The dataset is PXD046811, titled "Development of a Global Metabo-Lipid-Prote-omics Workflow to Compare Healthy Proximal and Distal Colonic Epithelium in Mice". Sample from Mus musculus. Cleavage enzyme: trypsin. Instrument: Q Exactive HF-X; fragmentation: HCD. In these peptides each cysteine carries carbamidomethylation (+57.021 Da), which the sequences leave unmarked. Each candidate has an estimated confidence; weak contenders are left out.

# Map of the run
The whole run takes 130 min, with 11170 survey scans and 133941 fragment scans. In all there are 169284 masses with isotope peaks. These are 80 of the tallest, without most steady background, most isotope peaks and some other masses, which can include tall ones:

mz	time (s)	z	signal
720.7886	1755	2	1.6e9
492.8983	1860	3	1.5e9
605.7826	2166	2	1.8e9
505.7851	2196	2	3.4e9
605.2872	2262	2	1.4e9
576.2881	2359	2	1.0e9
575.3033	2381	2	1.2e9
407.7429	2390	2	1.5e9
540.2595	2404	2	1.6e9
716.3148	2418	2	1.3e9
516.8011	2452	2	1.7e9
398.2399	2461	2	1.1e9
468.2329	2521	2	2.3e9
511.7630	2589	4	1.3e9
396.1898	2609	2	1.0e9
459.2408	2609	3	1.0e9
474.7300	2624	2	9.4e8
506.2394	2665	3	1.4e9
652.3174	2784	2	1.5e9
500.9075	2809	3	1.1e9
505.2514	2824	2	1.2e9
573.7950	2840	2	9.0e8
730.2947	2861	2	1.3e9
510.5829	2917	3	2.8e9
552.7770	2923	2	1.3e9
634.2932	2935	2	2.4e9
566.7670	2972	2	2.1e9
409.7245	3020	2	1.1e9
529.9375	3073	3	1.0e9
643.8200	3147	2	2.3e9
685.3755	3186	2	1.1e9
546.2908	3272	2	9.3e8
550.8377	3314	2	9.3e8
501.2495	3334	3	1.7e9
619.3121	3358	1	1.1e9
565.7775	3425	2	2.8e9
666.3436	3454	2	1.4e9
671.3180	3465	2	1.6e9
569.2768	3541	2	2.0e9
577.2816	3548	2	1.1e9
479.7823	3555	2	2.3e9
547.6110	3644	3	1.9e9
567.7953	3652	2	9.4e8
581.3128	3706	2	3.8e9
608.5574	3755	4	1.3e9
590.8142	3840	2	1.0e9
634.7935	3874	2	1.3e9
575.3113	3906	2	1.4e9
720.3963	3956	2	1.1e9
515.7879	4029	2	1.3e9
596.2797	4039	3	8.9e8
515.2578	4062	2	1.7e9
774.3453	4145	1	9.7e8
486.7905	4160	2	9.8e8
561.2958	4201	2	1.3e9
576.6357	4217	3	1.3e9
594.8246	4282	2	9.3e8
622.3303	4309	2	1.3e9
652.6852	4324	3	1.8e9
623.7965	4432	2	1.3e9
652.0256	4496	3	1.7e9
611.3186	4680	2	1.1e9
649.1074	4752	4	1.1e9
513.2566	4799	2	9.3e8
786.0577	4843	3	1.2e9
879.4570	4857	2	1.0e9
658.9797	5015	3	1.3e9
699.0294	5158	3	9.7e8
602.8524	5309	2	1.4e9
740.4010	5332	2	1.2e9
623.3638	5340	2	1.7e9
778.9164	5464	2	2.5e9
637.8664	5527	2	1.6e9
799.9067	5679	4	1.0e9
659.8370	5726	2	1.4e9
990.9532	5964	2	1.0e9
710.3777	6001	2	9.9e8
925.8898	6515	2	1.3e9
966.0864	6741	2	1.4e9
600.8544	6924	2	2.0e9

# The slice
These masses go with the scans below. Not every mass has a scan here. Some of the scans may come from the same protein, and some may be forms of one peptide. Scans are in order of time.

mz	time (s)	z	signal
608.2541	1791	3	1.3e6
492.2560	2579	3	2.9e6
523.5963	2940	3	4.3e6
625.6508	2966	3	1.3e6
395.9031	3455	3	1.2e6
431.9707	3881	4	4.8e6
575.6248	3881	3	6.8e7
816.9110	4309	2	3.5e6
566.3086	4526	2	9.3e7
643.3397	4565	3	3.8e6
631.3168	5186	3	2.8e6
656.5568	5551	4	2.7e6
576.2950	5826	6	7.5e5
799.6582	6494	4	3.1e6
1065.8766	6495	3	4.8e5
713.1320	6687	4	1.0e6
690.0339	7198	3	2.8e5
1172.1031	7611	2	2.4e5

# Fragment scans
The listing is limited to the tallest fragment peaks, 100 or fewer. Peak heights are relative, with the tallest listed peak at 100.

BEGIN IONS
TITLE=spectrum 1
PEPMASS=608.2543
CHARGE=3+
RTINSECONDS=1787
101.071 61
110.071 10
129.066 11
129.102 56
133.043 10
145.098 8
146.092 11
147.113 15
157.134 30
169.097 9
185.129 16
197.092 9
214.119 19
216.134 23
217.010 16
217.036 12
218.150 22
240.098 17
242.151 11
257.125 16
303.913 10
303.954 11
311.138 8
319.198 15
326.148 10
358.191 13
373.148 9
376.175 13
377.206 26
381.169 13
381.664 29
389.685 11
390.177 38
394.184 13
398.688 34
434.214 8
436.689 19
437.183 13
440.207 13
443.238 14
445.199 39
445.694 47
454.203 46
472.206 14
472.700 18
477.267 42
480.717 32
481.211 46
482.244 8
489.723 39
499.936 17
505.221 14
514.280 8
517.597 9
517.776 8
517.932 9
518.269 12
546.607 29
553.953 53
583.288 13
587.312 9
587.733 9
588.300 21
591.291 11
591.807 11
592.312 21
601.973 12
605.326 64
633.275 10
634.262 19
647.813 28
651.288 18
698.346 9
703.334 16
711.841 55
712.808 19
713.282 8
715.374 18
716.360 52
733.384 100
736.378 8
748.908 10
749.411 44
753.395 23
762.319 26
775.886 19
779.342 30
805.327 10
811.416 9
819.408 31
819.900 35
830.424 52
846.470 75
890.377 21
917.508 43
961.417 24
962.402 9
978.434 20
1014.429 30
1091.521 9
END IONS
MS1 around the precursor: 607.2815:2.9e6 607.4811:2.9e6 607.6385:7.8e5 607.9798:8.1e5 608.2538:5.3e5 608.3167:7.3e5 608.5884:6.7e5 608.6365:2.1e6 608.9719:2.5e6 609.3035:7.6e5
Fragment annotation: {"y1 +K": 147.11, "y9": 1014.43, "y10++ +C": 587.73, "y14++": 805.33, "b2 +VN": 214.12, "y1-H2O": 129.10, "y2-H2O": 216.13, "y7-H2O": 762.32, "y7-H2O++": 381.66, "b2-NH3": 197.09, "b3-NH3": 311.14, "Imm-H": 110.07, "Imm-C(cam)": 133.04}
Rank 1: VNNASYCPHCGEEASK (highly likely, 90%)
Protein: Histone-lysine N-methyltransferase EHMT1 (Ehmt1, Q5DW34)
Looks chimeric with: QQHQEQQALQQSATAK/3 at m/z 608.64, with y2 218.15, b2 257.13, y3 319.20, b3 394.18, y5 477.27, y6 605.33, b5 651.29, y7 733.38, b6 779.34, y8 846.47, y9 917.51, b8 978.43, b9 1091.52

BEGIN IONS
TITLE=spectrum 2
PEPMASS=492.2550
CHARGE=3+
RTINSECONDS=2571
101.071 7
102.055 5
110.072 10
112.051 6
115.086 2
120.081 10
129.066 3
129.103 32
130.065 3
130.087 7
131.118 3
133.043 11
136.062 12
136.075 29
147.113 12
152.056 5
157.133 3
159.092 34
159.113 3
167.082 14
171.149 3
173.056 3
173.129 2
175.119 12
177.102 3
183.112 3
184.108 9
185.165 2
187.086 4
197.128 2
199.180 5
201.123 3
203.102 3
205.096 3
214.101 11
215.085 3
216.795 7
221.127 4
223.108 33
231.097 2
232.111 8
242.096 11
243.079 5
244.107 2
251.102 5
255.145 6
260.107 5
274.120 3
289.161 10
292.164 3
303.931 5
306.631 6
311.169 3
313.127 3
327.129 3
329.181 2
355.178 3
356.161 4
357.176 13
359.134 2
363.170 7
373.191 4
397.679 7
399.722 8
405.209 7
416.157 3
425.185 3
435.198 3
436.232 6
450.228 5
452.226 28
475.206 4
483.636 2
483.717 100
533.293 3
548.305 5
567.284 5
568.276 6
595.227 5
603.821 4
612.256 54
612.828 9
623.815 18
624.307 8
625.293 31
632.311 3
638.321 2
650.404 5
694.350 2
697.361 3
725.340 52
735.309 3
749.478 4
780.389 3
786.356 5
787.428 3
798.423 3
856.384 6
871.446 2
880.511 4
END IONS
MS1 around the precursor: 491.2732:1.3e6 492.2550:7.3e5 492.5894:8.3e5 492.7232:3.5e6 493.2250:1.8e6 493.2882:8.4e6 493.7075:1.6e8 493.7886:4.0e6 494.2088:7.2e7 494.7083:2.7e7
Fragment annotation: {"y1 +K": 147.11, "y5": 650.40, "y6 +V": 749.48, "y7 +M": 880.51, "y9++ +SQ": 548.31, "y10++ +E": 612.83, "y11++ +Y": 694.35, "b2 +SY": 251.10, "b5 +ESQ": 595.23, "y1-H2O": 129.10, "y1-NH3": 130.09, "y10-H2O++": 603.82, "a2": 223.11, "Imm-Q": 101.07, "Imm-E": 102.06, "Imm-H": 110.07, "Imm-Y": 136.08}
Rank 1: SYESQMVIRPHK (almost certain, 99%)
Protein: StAR-related lipid transfer protein 7, mitochondrial (Stard7, Q8R1R3)
Looks chimeric with: QMLCYNR/2 at m/z 492.72, with y1 175.12, b2 260.11, y2 289.16, b3 373.19, y3 452.23, y4 612.26, y5 725.34

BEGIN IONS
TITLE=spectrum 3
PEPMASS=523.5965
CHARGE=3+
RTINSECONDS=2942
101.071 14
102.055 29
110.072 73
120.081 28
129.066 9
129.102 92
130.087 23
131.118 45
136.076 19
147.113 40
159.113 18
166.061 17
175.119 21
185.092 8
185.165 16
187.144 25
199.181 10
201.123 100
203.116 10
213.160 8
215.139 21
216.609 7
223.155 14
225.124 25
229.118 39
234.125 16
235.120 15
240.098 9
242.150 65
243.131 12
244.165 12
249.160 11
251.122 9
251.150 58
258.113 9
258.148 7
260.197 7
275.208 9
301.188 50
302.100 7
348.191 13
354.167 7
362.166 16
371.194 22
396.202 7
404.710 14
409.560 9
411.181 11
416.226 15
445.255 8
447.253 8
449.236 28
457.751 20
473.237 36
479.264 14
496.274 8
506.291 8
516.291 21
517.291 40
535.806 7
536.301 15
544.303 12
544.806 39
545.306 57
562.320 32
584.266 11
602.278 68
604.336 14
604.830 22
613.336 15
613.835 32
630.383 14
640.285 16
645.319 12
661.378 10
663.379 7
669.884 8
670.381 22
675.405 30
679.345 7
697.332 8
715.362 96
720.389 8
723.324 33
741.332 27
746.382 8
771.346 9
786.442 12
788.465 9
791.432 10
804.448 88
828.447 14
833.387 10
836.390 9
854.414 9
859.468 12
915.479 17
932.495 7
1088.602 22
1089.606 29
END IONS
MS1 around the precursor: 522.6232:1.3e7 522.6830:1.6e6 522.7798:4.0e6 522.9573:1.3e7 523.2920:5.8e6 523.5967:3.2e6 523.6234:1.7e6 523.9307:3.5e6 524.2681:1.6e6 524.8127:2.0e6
Fragment annotation: {"y1 +K": 147.11, "y2 +P": 244.17, "y3 +G": 301.19, "y5 +GD": 473.24, "y6 +E": 602.28, "y7 +L": 715.36, "y8 +L": 828.45, "b2 +IH": 251.15, "b3 +C": 411.18, "b5 +TQ": 640.29, "b6 +T": 741.33, "b7 +L": 854.41, "y1-H2O": 129.10, "y1-NH3": 130.09, "y6-H2O": 584.27, "b6-H2O": 723.32, "b6-H2O++": 362.17, "a2": 223.16, "internal EGD": 302.10, "Imm-Q": 101.07, "Imm-E": 102.06, "Imm-H": 110.07}
Rank 1: IHCTQTLLEGDGPK (almost certain, 99%)
Protein: Cellular retinoic acid-binding protein 1 (Crabp1, P62965)

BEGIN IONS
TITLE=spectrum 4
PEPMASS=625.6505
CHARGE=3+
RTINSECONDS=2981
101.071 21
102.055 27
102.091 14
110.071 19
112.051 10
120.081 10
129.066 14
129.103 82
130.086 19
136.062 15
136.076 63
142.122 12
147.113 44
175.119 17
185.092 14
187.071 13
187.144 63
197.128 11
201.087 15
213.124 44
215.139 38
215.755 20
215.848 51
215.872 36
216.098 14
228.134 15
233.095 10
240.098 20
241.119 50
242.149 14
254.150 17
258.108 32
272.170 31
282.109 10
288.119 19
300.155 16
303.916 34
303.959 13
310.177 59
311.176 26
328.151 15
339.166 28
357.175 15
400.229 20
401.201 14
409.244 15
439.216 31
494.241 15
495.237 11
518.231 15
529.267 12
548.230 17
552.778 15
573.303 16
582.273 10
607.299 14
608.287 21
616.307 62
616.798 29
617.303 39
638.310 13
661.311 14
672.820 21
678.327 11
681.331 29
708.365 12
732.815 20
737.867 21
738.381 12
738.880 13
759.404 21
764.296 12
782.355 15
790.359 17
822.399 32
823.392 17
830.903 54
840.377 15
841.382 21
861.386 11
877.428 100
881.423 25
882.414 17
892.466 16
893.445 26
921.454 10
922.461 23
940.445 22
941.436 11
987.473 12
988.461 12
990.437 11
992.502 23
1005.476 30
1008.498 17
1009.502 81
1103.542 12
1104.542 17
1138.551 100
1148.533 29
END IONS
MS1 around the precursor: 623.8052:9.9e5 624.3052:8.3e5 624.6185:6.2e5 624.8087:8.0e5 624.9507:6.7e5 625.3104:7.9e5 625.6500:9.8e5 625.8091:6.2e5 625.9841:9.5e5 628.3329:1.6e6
Fragment annotation: {"y1 +R": 175.12, "y2 +P": 272.17, "y4 +AG": 400.23, "y5 +E": 529.27, "y8 +PNH": 877.43, "y8++": 439.22, "y9 +Q": 1005.48, "y10 +V": 1104.54, "y10++": 552.78, "y11++ +E": 617.30, "y12++ +Q": 681.33, "y13++ +L": 737.87, "y15++ +GE": 830.90, "y16++ +T": 881.42, "b2 +LT": 215.14, "b4 +GE": 401.20, "y9-H2O": 987.47, "y9-NH3": 988.46, "y9-H2O++": 494.24, "y11-H2O++": 608.29, "y12-NH3++": 672.82, "y15-NH3++": 822.40, "b2-H2O": 197.13, "b3-H2O": 254.15, "a2": 187.14, "internal EAG-H2O": 240.10, "internal EAG": 258.11, "internal TGE": 288.12, "internal GEL": 300.16, "internal QEV-H2O": 339.17, "internal QEV": 357.18, "Imm-Q": 101.07, "Imm-E": 102.06, "Imm-H": 110.07}
Rank 1: LTGELQEVQPNHEAGPR (almost certain, 99%)
Protein: Golgi integral membrane protein 4 (Golim4, Q8BXA1)

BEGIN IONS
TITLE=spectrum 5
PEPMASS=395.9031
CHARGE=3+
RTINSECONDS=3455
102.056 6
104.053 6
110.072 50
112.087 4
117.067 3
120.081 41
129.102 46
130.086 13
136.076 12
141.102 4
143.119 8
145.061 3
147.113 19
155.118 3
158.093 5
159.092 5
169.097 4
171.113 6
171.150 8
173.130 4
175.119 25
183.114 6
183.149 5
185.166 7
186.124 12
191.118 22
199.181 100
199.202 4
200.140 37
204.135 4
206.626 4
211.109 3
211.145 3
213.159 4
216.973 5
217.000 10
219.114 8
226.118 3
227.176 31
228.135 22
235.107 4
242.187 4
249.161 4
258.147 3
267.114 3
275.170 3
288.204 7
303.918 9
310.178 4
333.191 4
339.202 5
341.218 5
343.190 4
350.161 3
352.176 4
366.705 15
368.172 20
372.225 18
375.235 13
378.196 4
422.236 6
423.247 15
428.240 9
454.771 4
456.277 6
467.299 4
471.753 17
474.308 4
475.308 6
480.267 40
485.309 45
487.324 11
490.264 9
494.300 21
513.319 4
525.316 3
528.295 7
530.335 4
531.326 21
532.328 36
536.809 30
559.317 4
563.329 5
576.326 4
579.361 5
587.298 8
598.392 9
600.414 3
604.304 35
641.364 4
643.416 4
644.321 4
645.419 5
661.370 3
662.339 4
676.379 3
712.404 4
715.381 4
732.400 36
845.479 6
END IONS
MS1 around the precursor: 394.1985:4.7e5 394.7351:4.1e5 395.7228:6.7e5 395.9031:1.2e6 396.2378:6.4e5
Fragment annotation: {"y1 +R": 175.12, "y2 +L": 288.20, "y3 +S": 375.24, "y4 +D": 490.26, "y5 +N": 604.30, "y6 +K": 732.40, "y6++": 366.71, "y7 +L": 845.48, "y7++": 423.25, "y8++ +N": 480.27, "y9++ +L": 536.81, "b2 +LL": 227.18, "b3 +N": 341.22, "y1-NH3": 158.09, "y6-NH3": 715.38, "y8-NH3++": 471.75, "y9-NH3++": 528.30, "a2": 199.18, "Imm-R-NH3": 112.09}
Rank 1: LLNLKNDSLR (almost certain, 99%)
Protein: Translin (Tsn, Q62348)

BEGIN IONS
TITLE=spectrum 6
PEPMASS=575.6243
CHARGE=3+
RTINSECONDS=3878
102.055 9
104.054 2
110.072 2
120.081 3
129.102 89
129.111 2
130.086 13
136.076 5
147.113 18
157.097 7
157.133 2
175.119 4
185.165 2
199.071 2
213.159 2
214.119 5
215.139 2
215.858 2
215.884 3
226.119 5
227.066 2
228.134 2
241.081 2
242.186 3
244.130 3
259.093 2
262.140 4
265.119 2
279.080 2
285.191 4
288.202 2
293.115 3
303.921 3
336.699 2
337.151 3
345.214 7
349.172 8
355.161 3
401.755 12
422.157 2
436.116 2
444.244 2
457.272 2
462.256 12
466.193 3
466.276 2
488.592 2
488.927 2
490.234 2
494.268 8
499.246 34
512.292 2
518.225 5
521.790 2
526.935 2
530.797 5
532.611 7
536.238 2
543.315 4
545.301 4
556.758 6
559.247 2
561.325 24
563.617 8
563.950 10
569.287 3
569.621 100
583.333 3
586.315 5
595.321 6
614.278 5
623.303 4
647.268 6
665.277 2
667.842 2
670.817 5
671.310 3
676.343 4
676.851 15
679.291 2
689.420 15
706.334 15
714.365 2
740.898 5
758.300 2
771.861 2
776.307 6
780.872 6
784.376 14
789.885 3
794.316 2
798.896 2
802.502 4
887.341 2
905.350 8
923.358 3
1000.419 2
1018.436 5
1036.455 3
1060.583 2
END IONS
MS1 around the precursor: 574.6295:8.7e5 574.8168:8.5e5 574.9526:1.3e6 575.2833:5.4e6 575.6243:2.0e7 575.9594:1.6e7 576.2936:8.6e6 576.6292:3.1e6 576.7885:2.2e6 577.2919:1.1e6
Fragment annotation: {"y1 +K": 147.11, "y2 +D": 262.14, "y3 +S": 349.17, "y4 +L": 462.26, "y5 +V": 561.33, "y6 +K": 689.42, "y6++": 345.21, "y7 +I": 802.50, "y7++": 401.76, "y8++ +E": 466.28, "y9 +E": 1060.58, "y9++": 530.80, "y10++ +E": 595.32, "y11++ +Y": 676.85, "y12++ +K": 740.90, "y12+++": 494.27, "y13+++ +D": 532.61, "b4": 536.24, "b5 +E": 665.28, "b6 +E": 794.32, "b7 +E": 923.36, "b8 +I": 1036.46, "b13++": 789.89, "y1-H2O": 129.10, "y1-NH3": 130.09, "y2-H2O": 244.13, "y4-H2O": 444.24, "y5-H2O": 543.32, "y6-NH3++": 336.70, "y8-H2O++": 457.27, "y9-H2O++": 521.79, "y10-H2O++": 586.32, "y11-H2O++": 667.84, "b2-H2O": 227.07, "b3-H2O": 355.16, "b4-H2O": 518.23, "b5-H2O": 647.27, "b6-H2O": 776.31, "b7-H2O": 905.35, "b8-H2O": 1018.44, "b10-H2O++": 623.30, "b13-H2O++": 780.87, "a1": 102.06, "p-H2O+++": 569.62, "internal VL-CO": 185.17, "internal VL": 213.16, "internal EE-H2O": 241.08, "internal IK": 242.19, "internal EE": 259.09, "internal YE-CO": 265.12, "internal YE": 293.12, "internal YEE": 422.16, "Imm-Y": 136.08}
Rank 1: EDKYEEEIKVLSDK (almost certain, 99%)
Protein: Tropomyosin alpha-1 chain (Tpm1, P58771)

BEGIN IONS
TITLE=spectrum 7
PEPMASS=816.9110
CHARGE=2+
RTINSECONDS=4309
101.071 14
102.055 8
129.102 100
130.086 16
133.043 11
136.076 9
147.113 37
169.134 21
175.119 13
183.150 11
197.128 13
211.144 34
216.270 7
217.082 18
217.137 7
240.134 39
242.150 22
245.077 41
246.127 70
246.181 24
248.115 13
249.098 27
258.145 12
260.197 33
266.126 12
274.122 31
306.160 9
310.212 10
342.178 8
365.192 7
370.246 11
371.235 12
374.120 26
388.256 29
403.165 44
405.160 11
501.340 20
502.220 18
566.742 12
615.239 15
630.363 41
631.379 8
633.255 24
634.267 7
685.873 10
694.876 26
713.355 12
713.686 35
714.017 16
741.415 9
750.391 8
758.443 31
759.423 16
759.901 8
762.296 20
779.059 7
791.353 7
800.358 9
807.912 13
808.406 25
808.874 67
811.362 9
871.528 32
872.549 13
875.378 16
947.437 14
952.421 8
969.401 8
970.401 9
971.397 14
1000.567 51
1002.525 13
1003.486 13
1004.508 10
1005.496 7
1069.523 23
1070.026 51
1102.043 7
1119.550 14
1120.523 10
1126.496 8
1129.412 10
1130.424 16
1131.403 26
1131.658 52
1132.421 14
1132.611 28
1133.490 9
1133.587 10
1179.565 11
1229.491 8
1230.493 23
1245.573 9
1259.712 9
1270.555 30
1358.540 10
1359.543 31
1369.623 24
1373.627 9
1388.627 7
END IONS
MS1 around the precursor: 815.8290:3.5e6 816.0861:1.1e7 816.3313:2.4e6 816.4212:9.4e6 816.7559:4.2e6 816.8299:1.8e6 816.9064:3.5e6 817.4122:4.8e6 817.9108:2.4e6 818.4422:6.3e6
Fragment annotation: {"y1 +K": 147.11, "y2 +L": 260.20, "y3 +Q": 388.26, "y4 +I": 501.34, "y6 +QE": 758.44, "y7 +L": 871.53, "y8 +E": 1000.57, "y10 +KM": 1259.71, "y11++ +E": 694.88, "b2 +DE": 245.08, "b3 +E": 374.12, "b4 +K": 502.22, "b5 +M": 633.26, "b6 +E": 762.30, "b7 +L": 875.38, "b9++ +QE": 566.74, "b10 +I": 1245.57, "b11 +Q": 1373.63, "y1-H2O": 129.10, "y1-NH3": 130.09, "y3-H2O": 370.25, "y6-NH3": 741.42, "y11-H2O++": 685.87, "y12-H2O++": 750.39, "b5-H2O": 615.24, "a2": 217.08, "p-H2O++": 807.91, "p-NH3++": 808.41, "Imm-Q": 101.07, "Imm-E": 102.06}
Rank 1: DEEKMELQEIQLK (about even, 50%); else DEEKMEIQEIQLK (about even, 50%)
Protein: Tropomyosin alpha-1 chain (Tpm1, P58771) (or a close relative)

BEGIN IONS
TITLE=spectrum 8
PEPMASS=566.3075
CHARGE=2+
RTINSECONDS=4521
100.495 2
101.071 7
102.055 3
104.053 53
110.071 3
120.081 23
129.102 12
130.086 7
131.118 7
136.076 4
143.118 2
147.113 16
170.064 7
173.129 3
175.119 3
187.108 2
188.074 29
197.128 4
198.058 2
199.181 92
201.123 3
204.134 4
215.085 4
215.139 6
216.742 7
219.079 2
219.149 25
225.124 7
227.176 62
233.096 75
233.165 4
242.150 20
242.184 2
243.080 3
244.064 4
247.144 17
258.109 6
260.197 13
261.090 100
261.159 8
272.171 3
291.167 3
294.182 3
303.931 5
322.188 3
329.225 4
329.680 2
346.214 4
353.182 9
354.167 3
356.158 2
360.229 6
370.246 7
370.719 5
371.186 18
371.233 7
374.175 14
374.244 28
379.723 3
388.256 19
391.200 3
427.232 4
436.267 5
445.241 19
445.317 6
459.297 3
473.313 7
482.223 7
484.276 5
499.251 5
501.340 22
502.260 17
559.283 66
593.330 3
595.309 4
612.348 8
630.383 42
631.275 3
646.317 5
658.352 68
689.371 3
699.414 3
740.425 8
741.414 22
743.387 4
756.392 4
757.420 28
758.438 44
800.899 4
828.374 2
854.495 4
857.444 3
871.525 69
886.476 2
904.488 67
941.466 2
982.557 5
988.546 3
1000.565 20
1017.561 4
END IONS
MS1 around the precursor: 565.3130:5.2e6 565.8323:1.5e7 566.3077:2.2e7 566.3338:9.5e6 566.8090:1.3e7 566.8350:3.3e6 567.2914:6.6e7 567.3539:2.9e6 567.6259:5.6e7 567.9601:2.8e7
Fragment annotation: {"y1 +K": 147.11, "y2 +L": 260.20, "y3 +Q": 388.26, "y4 +I": 501.34, "y5 +E": 630.38, "y6 +Q": 758.44, "y6++": 379.72, "y7 +L": 871.53, "y7++": 436.27, "y8 +E": 1000.57, "b2 +ME": 261.09, "b3 +L": 374.18, "b5 +QE": 631.28, "y1-H2O": 129.10, "y1-NH3": 130.09, "y3-H2O": 370.25, "y3-NH3": 371.23, "y6-H2O": 740.43, "y6-NH3": 741.41, "y6-H2O++": 370.72, "y7-NH3": 854.50, "y8-H2O": 982.56, "b2-H2O": 243.08, "a2": 233.10, "internal LQEI": 484.28, "internal QEIQ": 499.25, "Imm-Q": 101.07, "Imm-E": 102.06, "Imm-M": 104.05}
Rank 1: MELQEIQLK (about even, 50%); else MEIQEIQLK (about even, 50%)
Protein: Tropomyosin alpha-1 chain (Tpm1, P58771) (or a close relative)
Looks chimeric with: IIFVVGGPGSGK/2 at m/z 565.83, with y2 204.13, b2 227.18, y3 291.17, b3 374.24, y5 445.24, b4 473.31, y6 502.26, y7 559.28, y8 658.35, y9 757.42, y10 904.49

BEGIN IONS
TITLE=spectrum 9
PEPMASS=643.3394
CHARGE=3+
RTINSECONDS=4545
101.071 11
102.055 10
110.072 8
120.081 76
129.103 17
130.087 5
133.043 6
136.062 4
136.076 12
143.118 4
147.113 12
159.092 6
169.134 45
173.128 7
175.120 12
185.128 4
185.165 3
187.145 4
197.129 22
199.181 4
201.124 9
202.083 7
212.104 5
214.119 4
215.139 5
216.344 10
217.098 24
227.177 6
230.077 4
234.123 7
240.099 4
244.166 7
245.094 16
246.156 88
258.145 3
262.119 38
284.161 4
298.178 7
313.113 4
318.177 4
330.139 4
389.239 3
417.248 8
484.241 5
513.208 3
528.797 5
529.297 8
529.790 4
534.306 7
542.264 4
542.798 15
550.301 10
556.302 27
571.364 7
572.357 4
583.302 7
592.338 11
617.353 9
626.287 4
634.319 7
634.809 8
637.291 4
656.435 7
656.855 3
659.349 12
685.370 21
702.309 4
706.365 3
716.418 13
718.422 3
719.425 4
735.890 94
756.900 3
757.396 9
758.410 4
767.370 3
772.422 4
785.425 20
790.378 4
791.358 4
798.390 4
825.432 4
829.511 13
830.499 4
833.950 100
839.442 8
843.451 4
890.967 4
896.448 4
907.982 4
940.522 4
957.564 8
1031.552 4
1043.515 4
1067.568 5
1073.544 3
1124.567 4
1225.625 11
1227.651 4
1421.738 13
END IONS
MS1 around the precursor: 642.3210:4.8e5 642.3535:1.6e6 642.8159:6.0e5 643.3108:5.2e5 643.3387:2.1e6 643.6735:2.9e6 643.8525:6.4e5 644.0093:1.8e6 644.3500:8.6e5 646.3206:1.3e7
Fragment annotation: {"y1 +R": 175.12, "y2 +A": 246.16, "y9++": 542.80, "y10++ +V": 592.34, "y11++ +E": 656.86, "y12++ +G": 685.37, "y13++ +T": 735.89, "y14++ +V": 785.43, "y15++ +P": 833.95, "y15+++": 556.30, "y16++ +N": 890.97, "b2 +FN": 262.12, "y9-NH3": 1067.57, "y15-NH3++": 825.43, "b2-NH3": 245.09, "b5-NH3": 542.26, "a2": 234.12, "internal PV-CO": 169.13, "internal VT-CO": 173.13, "internal PV": 197.13, "internal VT": 201.12, "internal NP": 212.10, "internal VTG": 258.15, "internal PVT": 298.18, "internal PVTGE": 484.24, "Imm-E": 102.06, "Imm-F": 120.08, "Imm-Y": 136.08}
Rank 1: FNPVTGEVPPRYPLDAR (almost certain, 99%)
Protein: Hemopexin (Hpx, Q91X72)
Looks chimeric with: SNQQLVDIIEK/2 at m/z 643.85, with y1 147.11, b2 202.08, b3 330.14, y3 389.24, y5 617.35, y6 716.42, y8 957.56

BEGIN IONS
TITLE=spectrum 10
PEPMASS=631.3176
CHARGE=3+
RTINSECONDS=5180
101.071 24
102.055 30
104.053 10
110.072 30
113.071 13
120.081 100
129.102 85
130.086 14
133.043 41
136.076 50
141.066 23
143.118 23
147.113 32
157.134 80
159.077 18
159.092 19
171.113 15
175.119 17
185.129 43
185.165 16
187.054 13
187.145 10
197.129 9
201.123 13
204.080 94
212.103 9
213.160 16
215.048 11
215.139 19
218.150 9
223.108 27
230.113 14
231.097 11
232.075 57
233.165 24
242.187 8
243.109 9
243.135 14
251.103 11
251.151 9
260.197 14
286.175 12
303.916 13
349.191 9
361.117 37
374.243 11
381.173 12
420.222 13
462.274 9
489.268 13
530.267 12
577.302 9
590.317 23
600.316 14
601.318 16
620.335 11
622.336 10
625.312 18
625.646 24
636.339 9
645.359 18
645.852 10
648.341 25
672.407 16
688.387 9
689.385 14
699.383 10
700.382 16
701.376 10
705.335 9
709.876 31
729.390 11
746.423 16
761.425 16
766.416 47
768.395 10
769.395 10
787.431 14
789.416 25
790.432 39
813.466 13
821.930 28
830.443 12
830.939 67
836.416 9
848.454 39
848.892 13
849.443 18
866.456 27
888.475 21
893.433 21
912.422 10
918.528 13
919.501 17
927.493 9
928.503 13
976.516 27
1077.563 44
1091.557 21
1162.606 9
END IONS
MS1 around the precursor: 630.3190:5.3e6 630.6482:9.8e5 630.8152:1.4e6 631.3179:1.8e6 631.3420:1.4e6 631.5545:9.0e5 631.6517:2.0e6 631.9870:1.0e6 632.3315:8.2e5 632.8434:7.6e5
Fragment annotation: {"y1 +K": 147.11, "y2 +L": 260.20, "y3 +N": 374.24, "y4 +N[Deamidated]": 489.27, "y5 +T": 590.32, "y6 +V": 689.39, "y7 +T": 790.43, "y8 +K": 918.53, "y11++ +EEL": 645.36, "y12++ +E": 709.88, "y13++ +L": 766.42, "y14++ +E": 830.94, "y15++ +A": 866.46, "b2 +CA": 232.08, "b3 +E": 361.12, "y1-H2O": 129.10, "y1-NH3": 130.09, "y2-H2O": 242.19, "y14-H2O++": 821.93, "a1": 133.04, "a2": 204.08, "p-H2O+++": 625.31, "p-NH3+++": 625.65, "Imm-E": 102.06}
Rank 1: CAELEEELKTVTN[Deamidated]NLK (highly likely, 85%); else CAELEEELKTVTNN[Deamidated]LK (less likely, 15%)
Protein: Tropomyosin alpha-1 chain (Tpm1, P58771)

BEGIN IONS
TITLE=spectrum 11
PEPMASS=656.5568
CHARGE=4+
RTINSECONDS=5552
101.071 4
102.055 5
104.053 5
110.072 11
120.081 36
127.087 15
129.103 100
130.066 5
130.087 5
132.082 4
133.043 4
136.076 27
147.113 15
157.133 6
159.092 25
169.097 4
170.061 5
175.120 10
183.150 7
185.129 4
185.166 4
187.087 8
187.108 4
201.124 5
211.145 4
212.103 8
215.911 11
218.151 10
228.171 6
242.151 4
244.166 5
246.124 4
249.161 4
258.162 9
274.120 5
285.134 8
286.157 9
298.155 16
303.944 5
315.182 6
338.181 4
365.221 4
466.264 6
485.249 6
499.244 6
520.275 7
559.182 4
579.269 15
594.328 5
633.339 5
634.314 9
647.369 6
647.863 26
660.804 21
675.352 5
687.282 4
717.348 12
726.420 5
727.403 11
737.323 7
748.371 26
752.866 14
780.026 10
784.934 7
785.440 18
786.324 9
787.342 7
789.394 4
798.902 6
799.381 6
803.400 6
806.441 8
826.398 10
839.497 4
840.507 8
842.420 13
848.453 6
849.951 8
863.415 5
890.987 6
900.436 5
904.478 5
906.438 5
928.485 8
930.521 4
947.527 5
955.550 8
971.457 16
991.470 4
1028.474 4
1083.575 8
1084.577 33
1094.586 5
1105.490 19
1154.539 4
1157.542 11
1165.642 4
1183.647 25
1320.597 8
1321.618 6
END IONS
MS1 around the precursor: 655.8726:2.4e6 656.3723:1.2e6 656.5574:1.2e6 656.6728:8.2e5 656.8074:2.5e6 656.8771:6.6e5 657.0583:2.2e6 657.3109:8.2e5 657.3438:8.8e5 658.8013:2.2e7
Fragment annotation: {"y1 +R": 175.12, "y2 +Y": 338.18, "y3 +F": 485.25, "y5 +NK": 727.40, "y6 +D": 842.42, "y7 +E": 971.46, "y8 +W": 1157.54, "y8++": 579.27, "y9 +Y": 1320.60, "y9++": 660.80, "y10++ +L": 717.35, "y11++ +A": 752.87, "y12++ +F": 826.40, "y17++": 1105.49, "y17+++": 737.32, "y18+++ +K": 780.03, "b2 +VW": 286.16, "a2": 258.16, "internal PGDEC": 559.18, "Imm-E": 102.06, "Imm-F": 120.08, "Imm-C(cam)": 133.04, "Imm-Y": 136.08, "Imm-W": 159.09}
Rank 1: VWKPGDECFALYWEDNKFYR (almost certain, 99%)
Protein: Tudor domain-containing protein 3 (Tdrd3, Q91W18)
Looks chimeric with: KVEDLFLTFAK/2 at m/z 655.87, with y1 147.11, y2 218.15, b2 228.17, y3 365.22, y4 466.26, y6 726.42, y9 1083.58

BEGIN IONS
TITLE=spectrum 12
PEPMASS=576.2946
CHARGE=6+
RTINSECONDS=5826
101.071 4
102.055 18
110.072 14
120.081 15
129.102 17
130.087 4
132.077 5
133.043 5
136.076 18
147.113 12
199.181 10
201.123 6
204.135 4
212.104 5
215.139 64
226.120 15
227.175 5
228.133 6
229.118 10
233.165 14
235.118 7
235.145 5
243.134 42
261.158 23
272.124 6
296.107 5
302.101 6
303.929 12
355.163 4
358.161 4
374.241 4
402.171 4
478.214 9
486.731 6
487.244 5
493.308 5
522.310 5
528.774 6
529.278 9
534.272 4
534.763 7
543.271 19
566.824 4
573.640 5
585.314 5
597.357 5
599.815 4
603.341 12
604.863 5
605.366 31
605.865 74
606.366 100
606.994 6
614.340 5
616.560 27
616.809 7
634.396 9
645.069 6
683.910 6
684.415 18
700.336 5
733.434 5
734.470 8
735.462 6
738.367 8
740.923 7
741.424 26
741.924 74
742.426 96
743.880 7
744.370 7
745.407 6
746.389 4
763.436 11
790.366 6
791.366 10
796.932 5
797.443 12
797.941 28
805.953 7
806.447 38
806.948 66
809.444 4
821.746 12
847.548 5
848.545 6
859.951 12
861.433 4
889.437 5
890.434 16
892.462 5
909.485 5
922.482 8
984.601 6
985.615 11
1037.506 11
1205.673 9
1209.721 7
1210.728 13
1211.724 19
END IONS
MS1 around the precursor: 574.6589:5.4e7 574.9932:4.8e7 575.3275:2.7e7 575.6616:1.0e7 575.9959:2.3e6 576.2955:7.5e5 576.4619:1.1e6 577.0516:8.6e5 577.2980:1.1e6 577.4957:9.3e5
Fragment annotation: {"y1 +K": 147.11, "y10": 1205.67, "y10++": 603.34, "y12++ +FH": 745.41, "y13++ +Q": 809.44, "y14++ +T": 859.95, "y14+++": 573.64, "y15++ +V": 909.49, "b2 +HP": 235.12, "b9++": 486.73, "b10++ +I": 543.27, "b11++ +L": 599.82, "y1-H2O": 129.10, "y1-NH3": 130.09, "b9-NH3++": 478.21, "b10-H2O++": 534.27, "b10-NH3++": 534.76, "Imm-Q": 101.07, "Imm-E": 102.06, "Imm-H": 110.07, "Imm-F": 120.08, "Imm-C(cam)": 133.04, "Imm-Y": 136.08}
Rank 1: HPPEN[Deamidated]GKPNILNCYVTQFHPPHIEIQMLK (more likely than not, 70%); else HPPENGKPN[Deamidated]ILNCYVTQFHPPHIEIQMLK (less likely, 10%)
Protein: Beta-2-microglobulin (B2m, P01887), if the peptide is right

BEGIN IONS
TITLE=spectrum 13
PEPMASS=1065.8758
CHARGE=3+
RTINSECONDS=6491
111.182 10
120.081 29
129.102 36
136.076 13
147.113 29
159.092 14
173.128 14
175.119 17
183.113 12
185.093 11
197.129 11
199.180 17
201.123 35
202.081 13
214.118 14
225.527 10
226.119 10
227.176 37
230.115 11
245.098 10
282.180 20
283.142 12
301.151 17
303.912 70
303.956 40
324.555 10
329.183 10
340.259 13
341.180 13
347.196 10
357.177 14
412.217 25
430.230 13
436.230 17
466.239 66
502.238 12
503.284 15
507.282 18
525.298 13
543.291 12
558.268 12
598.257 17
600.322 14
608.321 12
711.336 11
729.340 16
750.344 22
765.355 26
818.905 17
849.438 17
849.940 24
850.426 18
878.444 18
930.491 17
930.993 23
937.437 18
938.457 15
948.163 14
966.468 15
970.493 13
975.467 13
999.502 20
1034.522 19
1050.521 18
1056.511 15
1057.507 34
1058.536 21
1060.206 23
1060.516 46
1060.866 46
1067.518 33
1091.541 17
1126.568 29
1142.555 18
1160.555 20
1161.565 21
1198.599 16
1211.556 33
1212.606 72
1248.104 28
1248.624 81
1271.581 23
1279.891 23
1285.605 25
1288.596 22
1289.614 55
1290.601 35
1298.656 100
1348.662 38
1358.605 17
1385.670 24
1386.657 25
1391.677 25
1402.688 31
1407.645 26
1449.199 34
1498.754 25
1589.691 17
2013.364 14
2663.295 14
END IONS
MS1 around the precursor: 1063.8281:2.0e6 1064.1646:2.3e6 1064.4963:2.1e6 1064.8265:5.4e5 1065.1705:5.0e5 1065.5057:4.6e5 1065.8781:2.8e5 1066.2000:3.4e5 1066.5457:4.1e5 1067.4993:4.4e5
Fragment annotation: {"y1 +R": 175.12, "y4 +SGF": 466.24, "y8": 937.44, "y9 +I": 1050.52, "y11 +TF": 1298.66, "y12 +S": 1385.67, "y13 +I": 1498.75, "y19++": 1126.57, "y21++ +GD": 1212.61, "y22++ +A": 1248.10, "y25++ +SVT": 1391.68, "b2 +LS": 201.12, "b16++": 849.44, "y23-H2O++": 1289.61, "b2-H2O": 183.11, "b3-H2O": 282.18, "a2": 173.13, "p-NH3+++": 1060.21, "internal TAG": 230.12, "internal SVN-H2O": 283.14, "internal SVN": 301.15, "internal VTAG": 329.18, "internal INE": 357.18, "Imm-F": 120.08, "Imm-Y": 136.08, "b16++ isotope": 849.94}
Rank 1: LSVNSVTAGDYSRPLHISTFINELDSGFR (highly likely, 90%)
Protein: Translin (Tsn, Q62348)

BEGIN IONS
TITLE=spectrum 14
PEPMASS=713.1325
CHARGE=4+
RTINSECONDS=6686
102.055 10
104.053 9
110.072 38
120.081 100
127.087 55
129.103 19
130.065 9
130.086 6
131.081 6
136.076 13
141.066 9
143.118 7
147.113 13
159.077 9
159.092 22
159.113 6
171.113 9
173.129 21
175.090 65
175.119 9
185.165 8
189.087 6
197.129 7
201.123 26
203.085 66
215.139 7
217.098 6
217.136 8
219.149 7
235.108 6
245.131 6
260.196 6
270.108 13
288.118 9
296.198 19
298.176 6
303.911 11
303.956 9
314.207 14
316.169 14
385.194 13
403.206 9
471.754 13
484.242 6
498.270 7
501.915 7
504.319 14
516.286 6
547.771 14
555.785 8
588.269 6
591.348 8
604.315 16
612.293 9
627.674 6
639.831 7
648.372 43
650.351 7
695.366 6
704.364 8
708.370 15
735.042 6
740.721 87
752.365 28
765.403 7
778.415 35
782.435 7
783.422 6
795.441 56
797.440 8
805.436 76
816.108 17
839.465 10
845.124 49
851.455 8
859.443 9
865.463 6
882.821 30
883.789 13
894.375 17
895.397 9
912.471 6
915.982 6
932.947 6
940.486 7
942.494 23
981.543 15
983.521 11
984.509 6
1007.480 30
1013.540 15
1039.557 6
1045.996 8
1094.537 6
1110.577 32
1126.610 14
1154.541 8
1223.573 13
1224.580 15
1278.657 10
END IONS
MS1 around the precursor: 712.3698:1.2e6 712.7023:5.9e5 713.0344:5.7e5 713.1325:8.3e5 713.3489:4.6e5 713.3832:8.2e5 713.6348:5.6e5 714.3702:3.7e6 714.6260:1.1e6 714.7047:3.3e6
Fragment annotation: {"y1 +R": 175.12, "y6": 805.44, "y7 +H": 942.49, "y7++": 471.75, "y8 +A": 1013.54, "y9 +L": 1126.61, "y19++": 1110.58, "y19+++": 740.72, "y20+++ +L": 778.42, "y21+++ +L": 816.11, "y22+++ +S": 845.12, "y23+++ +L": 882.82, "b2 +AM": 203.09, "b3 +L": 316.17, "b4 +S": 403.21, "b5 +L": 516.29, "b4-H2O": 385.19, "b5-H2O": 498.27, "a2": 175.09, "internal SA-CO": 131.08, "internal SA-H2O": 141.07, "internal SA": 159.08, "internal LS-CO": 173.13, "internal LS": 201.12, "internal ML-CO": 217.14, "internal ML": 245.13, "internal LSL-H2O": 296.20, "internal LSL": 314.21, "Imm-M": 104.05, "Imm-H": 110.07, "Imm-F": 120.08, "Imm-W": 159.09}
Rank 1: AMLSLLPQDRPSAGWVLAHPLFWSR via the M+1 peak (highly likely, 90%)
Protein: Serine/threonine-protein kinase/endoribonuclease IRE2 (Ern2, Q9Z2E3)

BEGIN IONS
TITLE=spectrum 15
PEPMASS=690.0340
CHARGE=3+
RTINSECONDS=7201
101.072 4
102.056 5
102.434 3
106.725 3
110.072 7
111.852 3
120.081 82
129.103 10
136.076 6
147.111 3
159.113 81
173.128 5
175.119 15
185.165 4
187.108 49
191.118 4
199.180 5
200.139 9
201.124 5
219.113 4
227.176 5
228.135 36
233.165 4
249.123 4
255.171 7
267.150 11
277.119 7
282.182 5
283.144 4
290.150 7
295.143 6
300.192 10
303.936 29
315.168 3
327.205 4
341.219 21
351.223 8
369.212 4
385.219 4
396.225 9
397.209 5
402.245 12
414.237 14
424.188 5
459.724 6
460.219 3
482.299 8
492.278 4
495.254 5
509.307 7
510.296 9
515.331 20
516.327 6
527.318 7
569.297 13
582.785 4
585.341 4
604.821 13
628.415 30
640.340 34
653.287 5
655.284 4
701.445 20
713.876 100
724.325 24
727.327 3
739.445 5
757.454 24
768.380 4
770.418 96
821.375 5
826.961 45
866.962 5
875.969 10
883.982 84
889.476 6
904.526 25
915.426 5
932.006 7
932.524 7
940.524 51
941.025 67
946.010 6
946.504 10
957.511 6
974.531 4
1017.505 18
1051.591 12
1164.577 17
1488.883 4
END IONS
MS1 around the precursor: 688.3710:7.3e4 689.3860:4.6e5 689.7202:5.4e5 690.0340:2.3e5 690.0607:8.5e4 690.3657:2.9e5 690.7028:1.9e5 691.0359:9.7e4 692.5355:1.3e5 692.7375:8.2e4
Fragment annotation: {"y1 +R": 175.12, "y3 +NL": 402.25, "y4 +L": 515.33, "y5 +L": 628.42, "y6 +E": 757.45, "y7 +F": 904.53, "y8 +F": 1051.59, "b6": 653.29, "b7 +A": 724.33, "b8 +P": 821.38, "b9++ +P": 459.72, "b10 +V": 1017.51, "b11 +F": 1164.58, "b11++": 582.79, "y3-NH3": 385.22, "y6-H2O": 739.45, "y16-H2O++": 946.50, "b14-H2O++": 768.38, "internal LLN": 341.22, "internal FFE": 424.19, "Imm-E": 102.06, "Imm-H": 110.07, "Imm-F": 120.08}
Rank 1: ASEDLHAPPVFFELLNLR (almost certain, 99%)
Protein: Serine/threonine-protein kinase/endoribonuclease IRE2 (Ern2, Q9Z2E3)
Looks chimeric with: SVINLLFAAYTGDVSALRR/3 at m/z 689.39, with b2 187.11, b3 300.19, b4 414.24, b5 527.32, y6 701.45

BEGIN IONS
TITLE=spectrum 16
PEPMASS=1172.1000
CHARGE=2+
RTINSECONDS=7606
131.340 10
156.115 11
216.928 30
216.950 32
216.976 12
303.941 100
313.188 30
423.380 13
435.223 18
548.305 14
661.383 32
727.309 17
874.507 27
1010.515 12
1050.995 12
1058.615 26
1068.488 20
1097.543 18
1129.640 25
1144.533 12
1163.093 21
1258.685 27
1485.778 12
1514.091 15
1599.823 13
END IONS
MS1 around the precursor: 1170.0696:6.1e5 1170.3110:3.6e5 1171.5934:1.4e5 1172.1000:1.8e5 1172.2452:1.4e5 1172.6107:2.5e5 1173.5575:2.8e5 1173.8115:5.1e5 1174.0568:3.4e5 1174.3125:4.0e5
Fragment annotation: {"y4": 435.22, "y5 +L": 548.31, "y6 +L": 661.38, "y8 +NV": 874.51, "y10 +AL": 1058.62, "y11 +A": 1129.64, "y12 +E": 1258.69, "b3 +QAL": 313.19, "b7-NH3": 727.31, "b10-NH3": 1068.49, "p-H2O++": 1163.09}
Rank 1: QALMDNANNLEAALNVLLNSSK (highly likely, 90%)
Protein: Tudor domain-containing protein 3 (Tdrd3, Q91W18)

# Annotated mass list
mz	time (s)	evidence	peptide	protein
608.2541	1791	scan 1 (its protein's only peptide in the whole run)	VNNASYCPHCGEEASK	Ehmt1 (rests on one peptide)
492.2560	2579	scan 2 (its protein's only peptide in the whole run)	SYESQMVIRPHK	Stard7 (rests on one peptide)
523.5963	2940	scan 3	IHCTQTLLEGDGPK	Crabp1
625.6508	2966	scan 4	LTGELQEVQPNHEAGPR	Golim4
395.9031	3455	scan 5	LLNLKNDSLR	Tsn
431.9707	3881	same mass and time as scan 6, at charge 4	EDKYEEEIKVLSDK	Tpm1
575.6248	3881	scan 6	EDKYEEEIKVLSDK	Tpm1
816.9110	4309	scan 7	DEEKMELQEIQLK (I or L uncertain)	Tpm1 (or a close relative)
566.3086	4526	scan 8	MELQEIQLK (I or L uncertain)	Tpm1 (or a close relative)
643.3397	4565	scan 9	FNPVTGEVPPRYPLDAR	Hpx
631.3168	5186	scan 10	CAELEEELKTVTN[Deamidated]NLK (site uncertain)	Tpm1
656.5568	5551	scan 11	VWKPGDECFALYWEDNKFYR	Tdrd3
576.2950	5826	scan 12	HPPEN[Deamidated]GKPNILNCYVTQFHPPHIEIQMLK (uncertain)	B2m, if the peptide is right
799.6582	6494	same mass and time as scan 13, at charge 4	LSVNSVTAGDYSRPLHISTFINELDSGFR	Tsn
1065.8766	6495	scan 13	LSVNSVTAGDYSRPLHISTFINELDSGFR	Tsn
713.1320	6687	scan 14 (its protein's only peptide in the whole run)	AMLSLLPQDRPSAGWVLAHPLFWSR via the M+1 peak	Ern2 (rests on one peptide)
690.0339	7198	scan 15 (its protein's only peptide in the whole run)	ASEDLHAPPVFFELLNLR	Ern2 (rests on one peptide)
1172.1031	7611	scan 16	QALMDNANNLEAALNVLLNSSK	Tdrd3

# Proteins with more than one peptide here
- Scans 5 and 13: 2 peptides of Translin (Tsn, Q62348). These scans cover residues 154-192 of its 228 residues.
- Scans 6, 7, 8 and 10: 4 peptides of Tropomyosin alpha-1 chain (Tpm1, P58771). These scans cover residues 137-149, 190-205 and 218-231 of its 284 residues. 2 of the peptides could also come from a close relative.
- Scans 11 and 16: 2 peptides of Tudor domain-containing protein 3 (Tdrd3, Q91W18). These scans cover residues 307-328 and 647-666 of its 743 residues.
- Scans 14 and 15: 2 peptides of Serine/threonine-protein kinase/endoribonuclease IRE2 (Ern2, Q9Z2E3). These scans cover residues 388-405 and 747-771 of its 911 residues.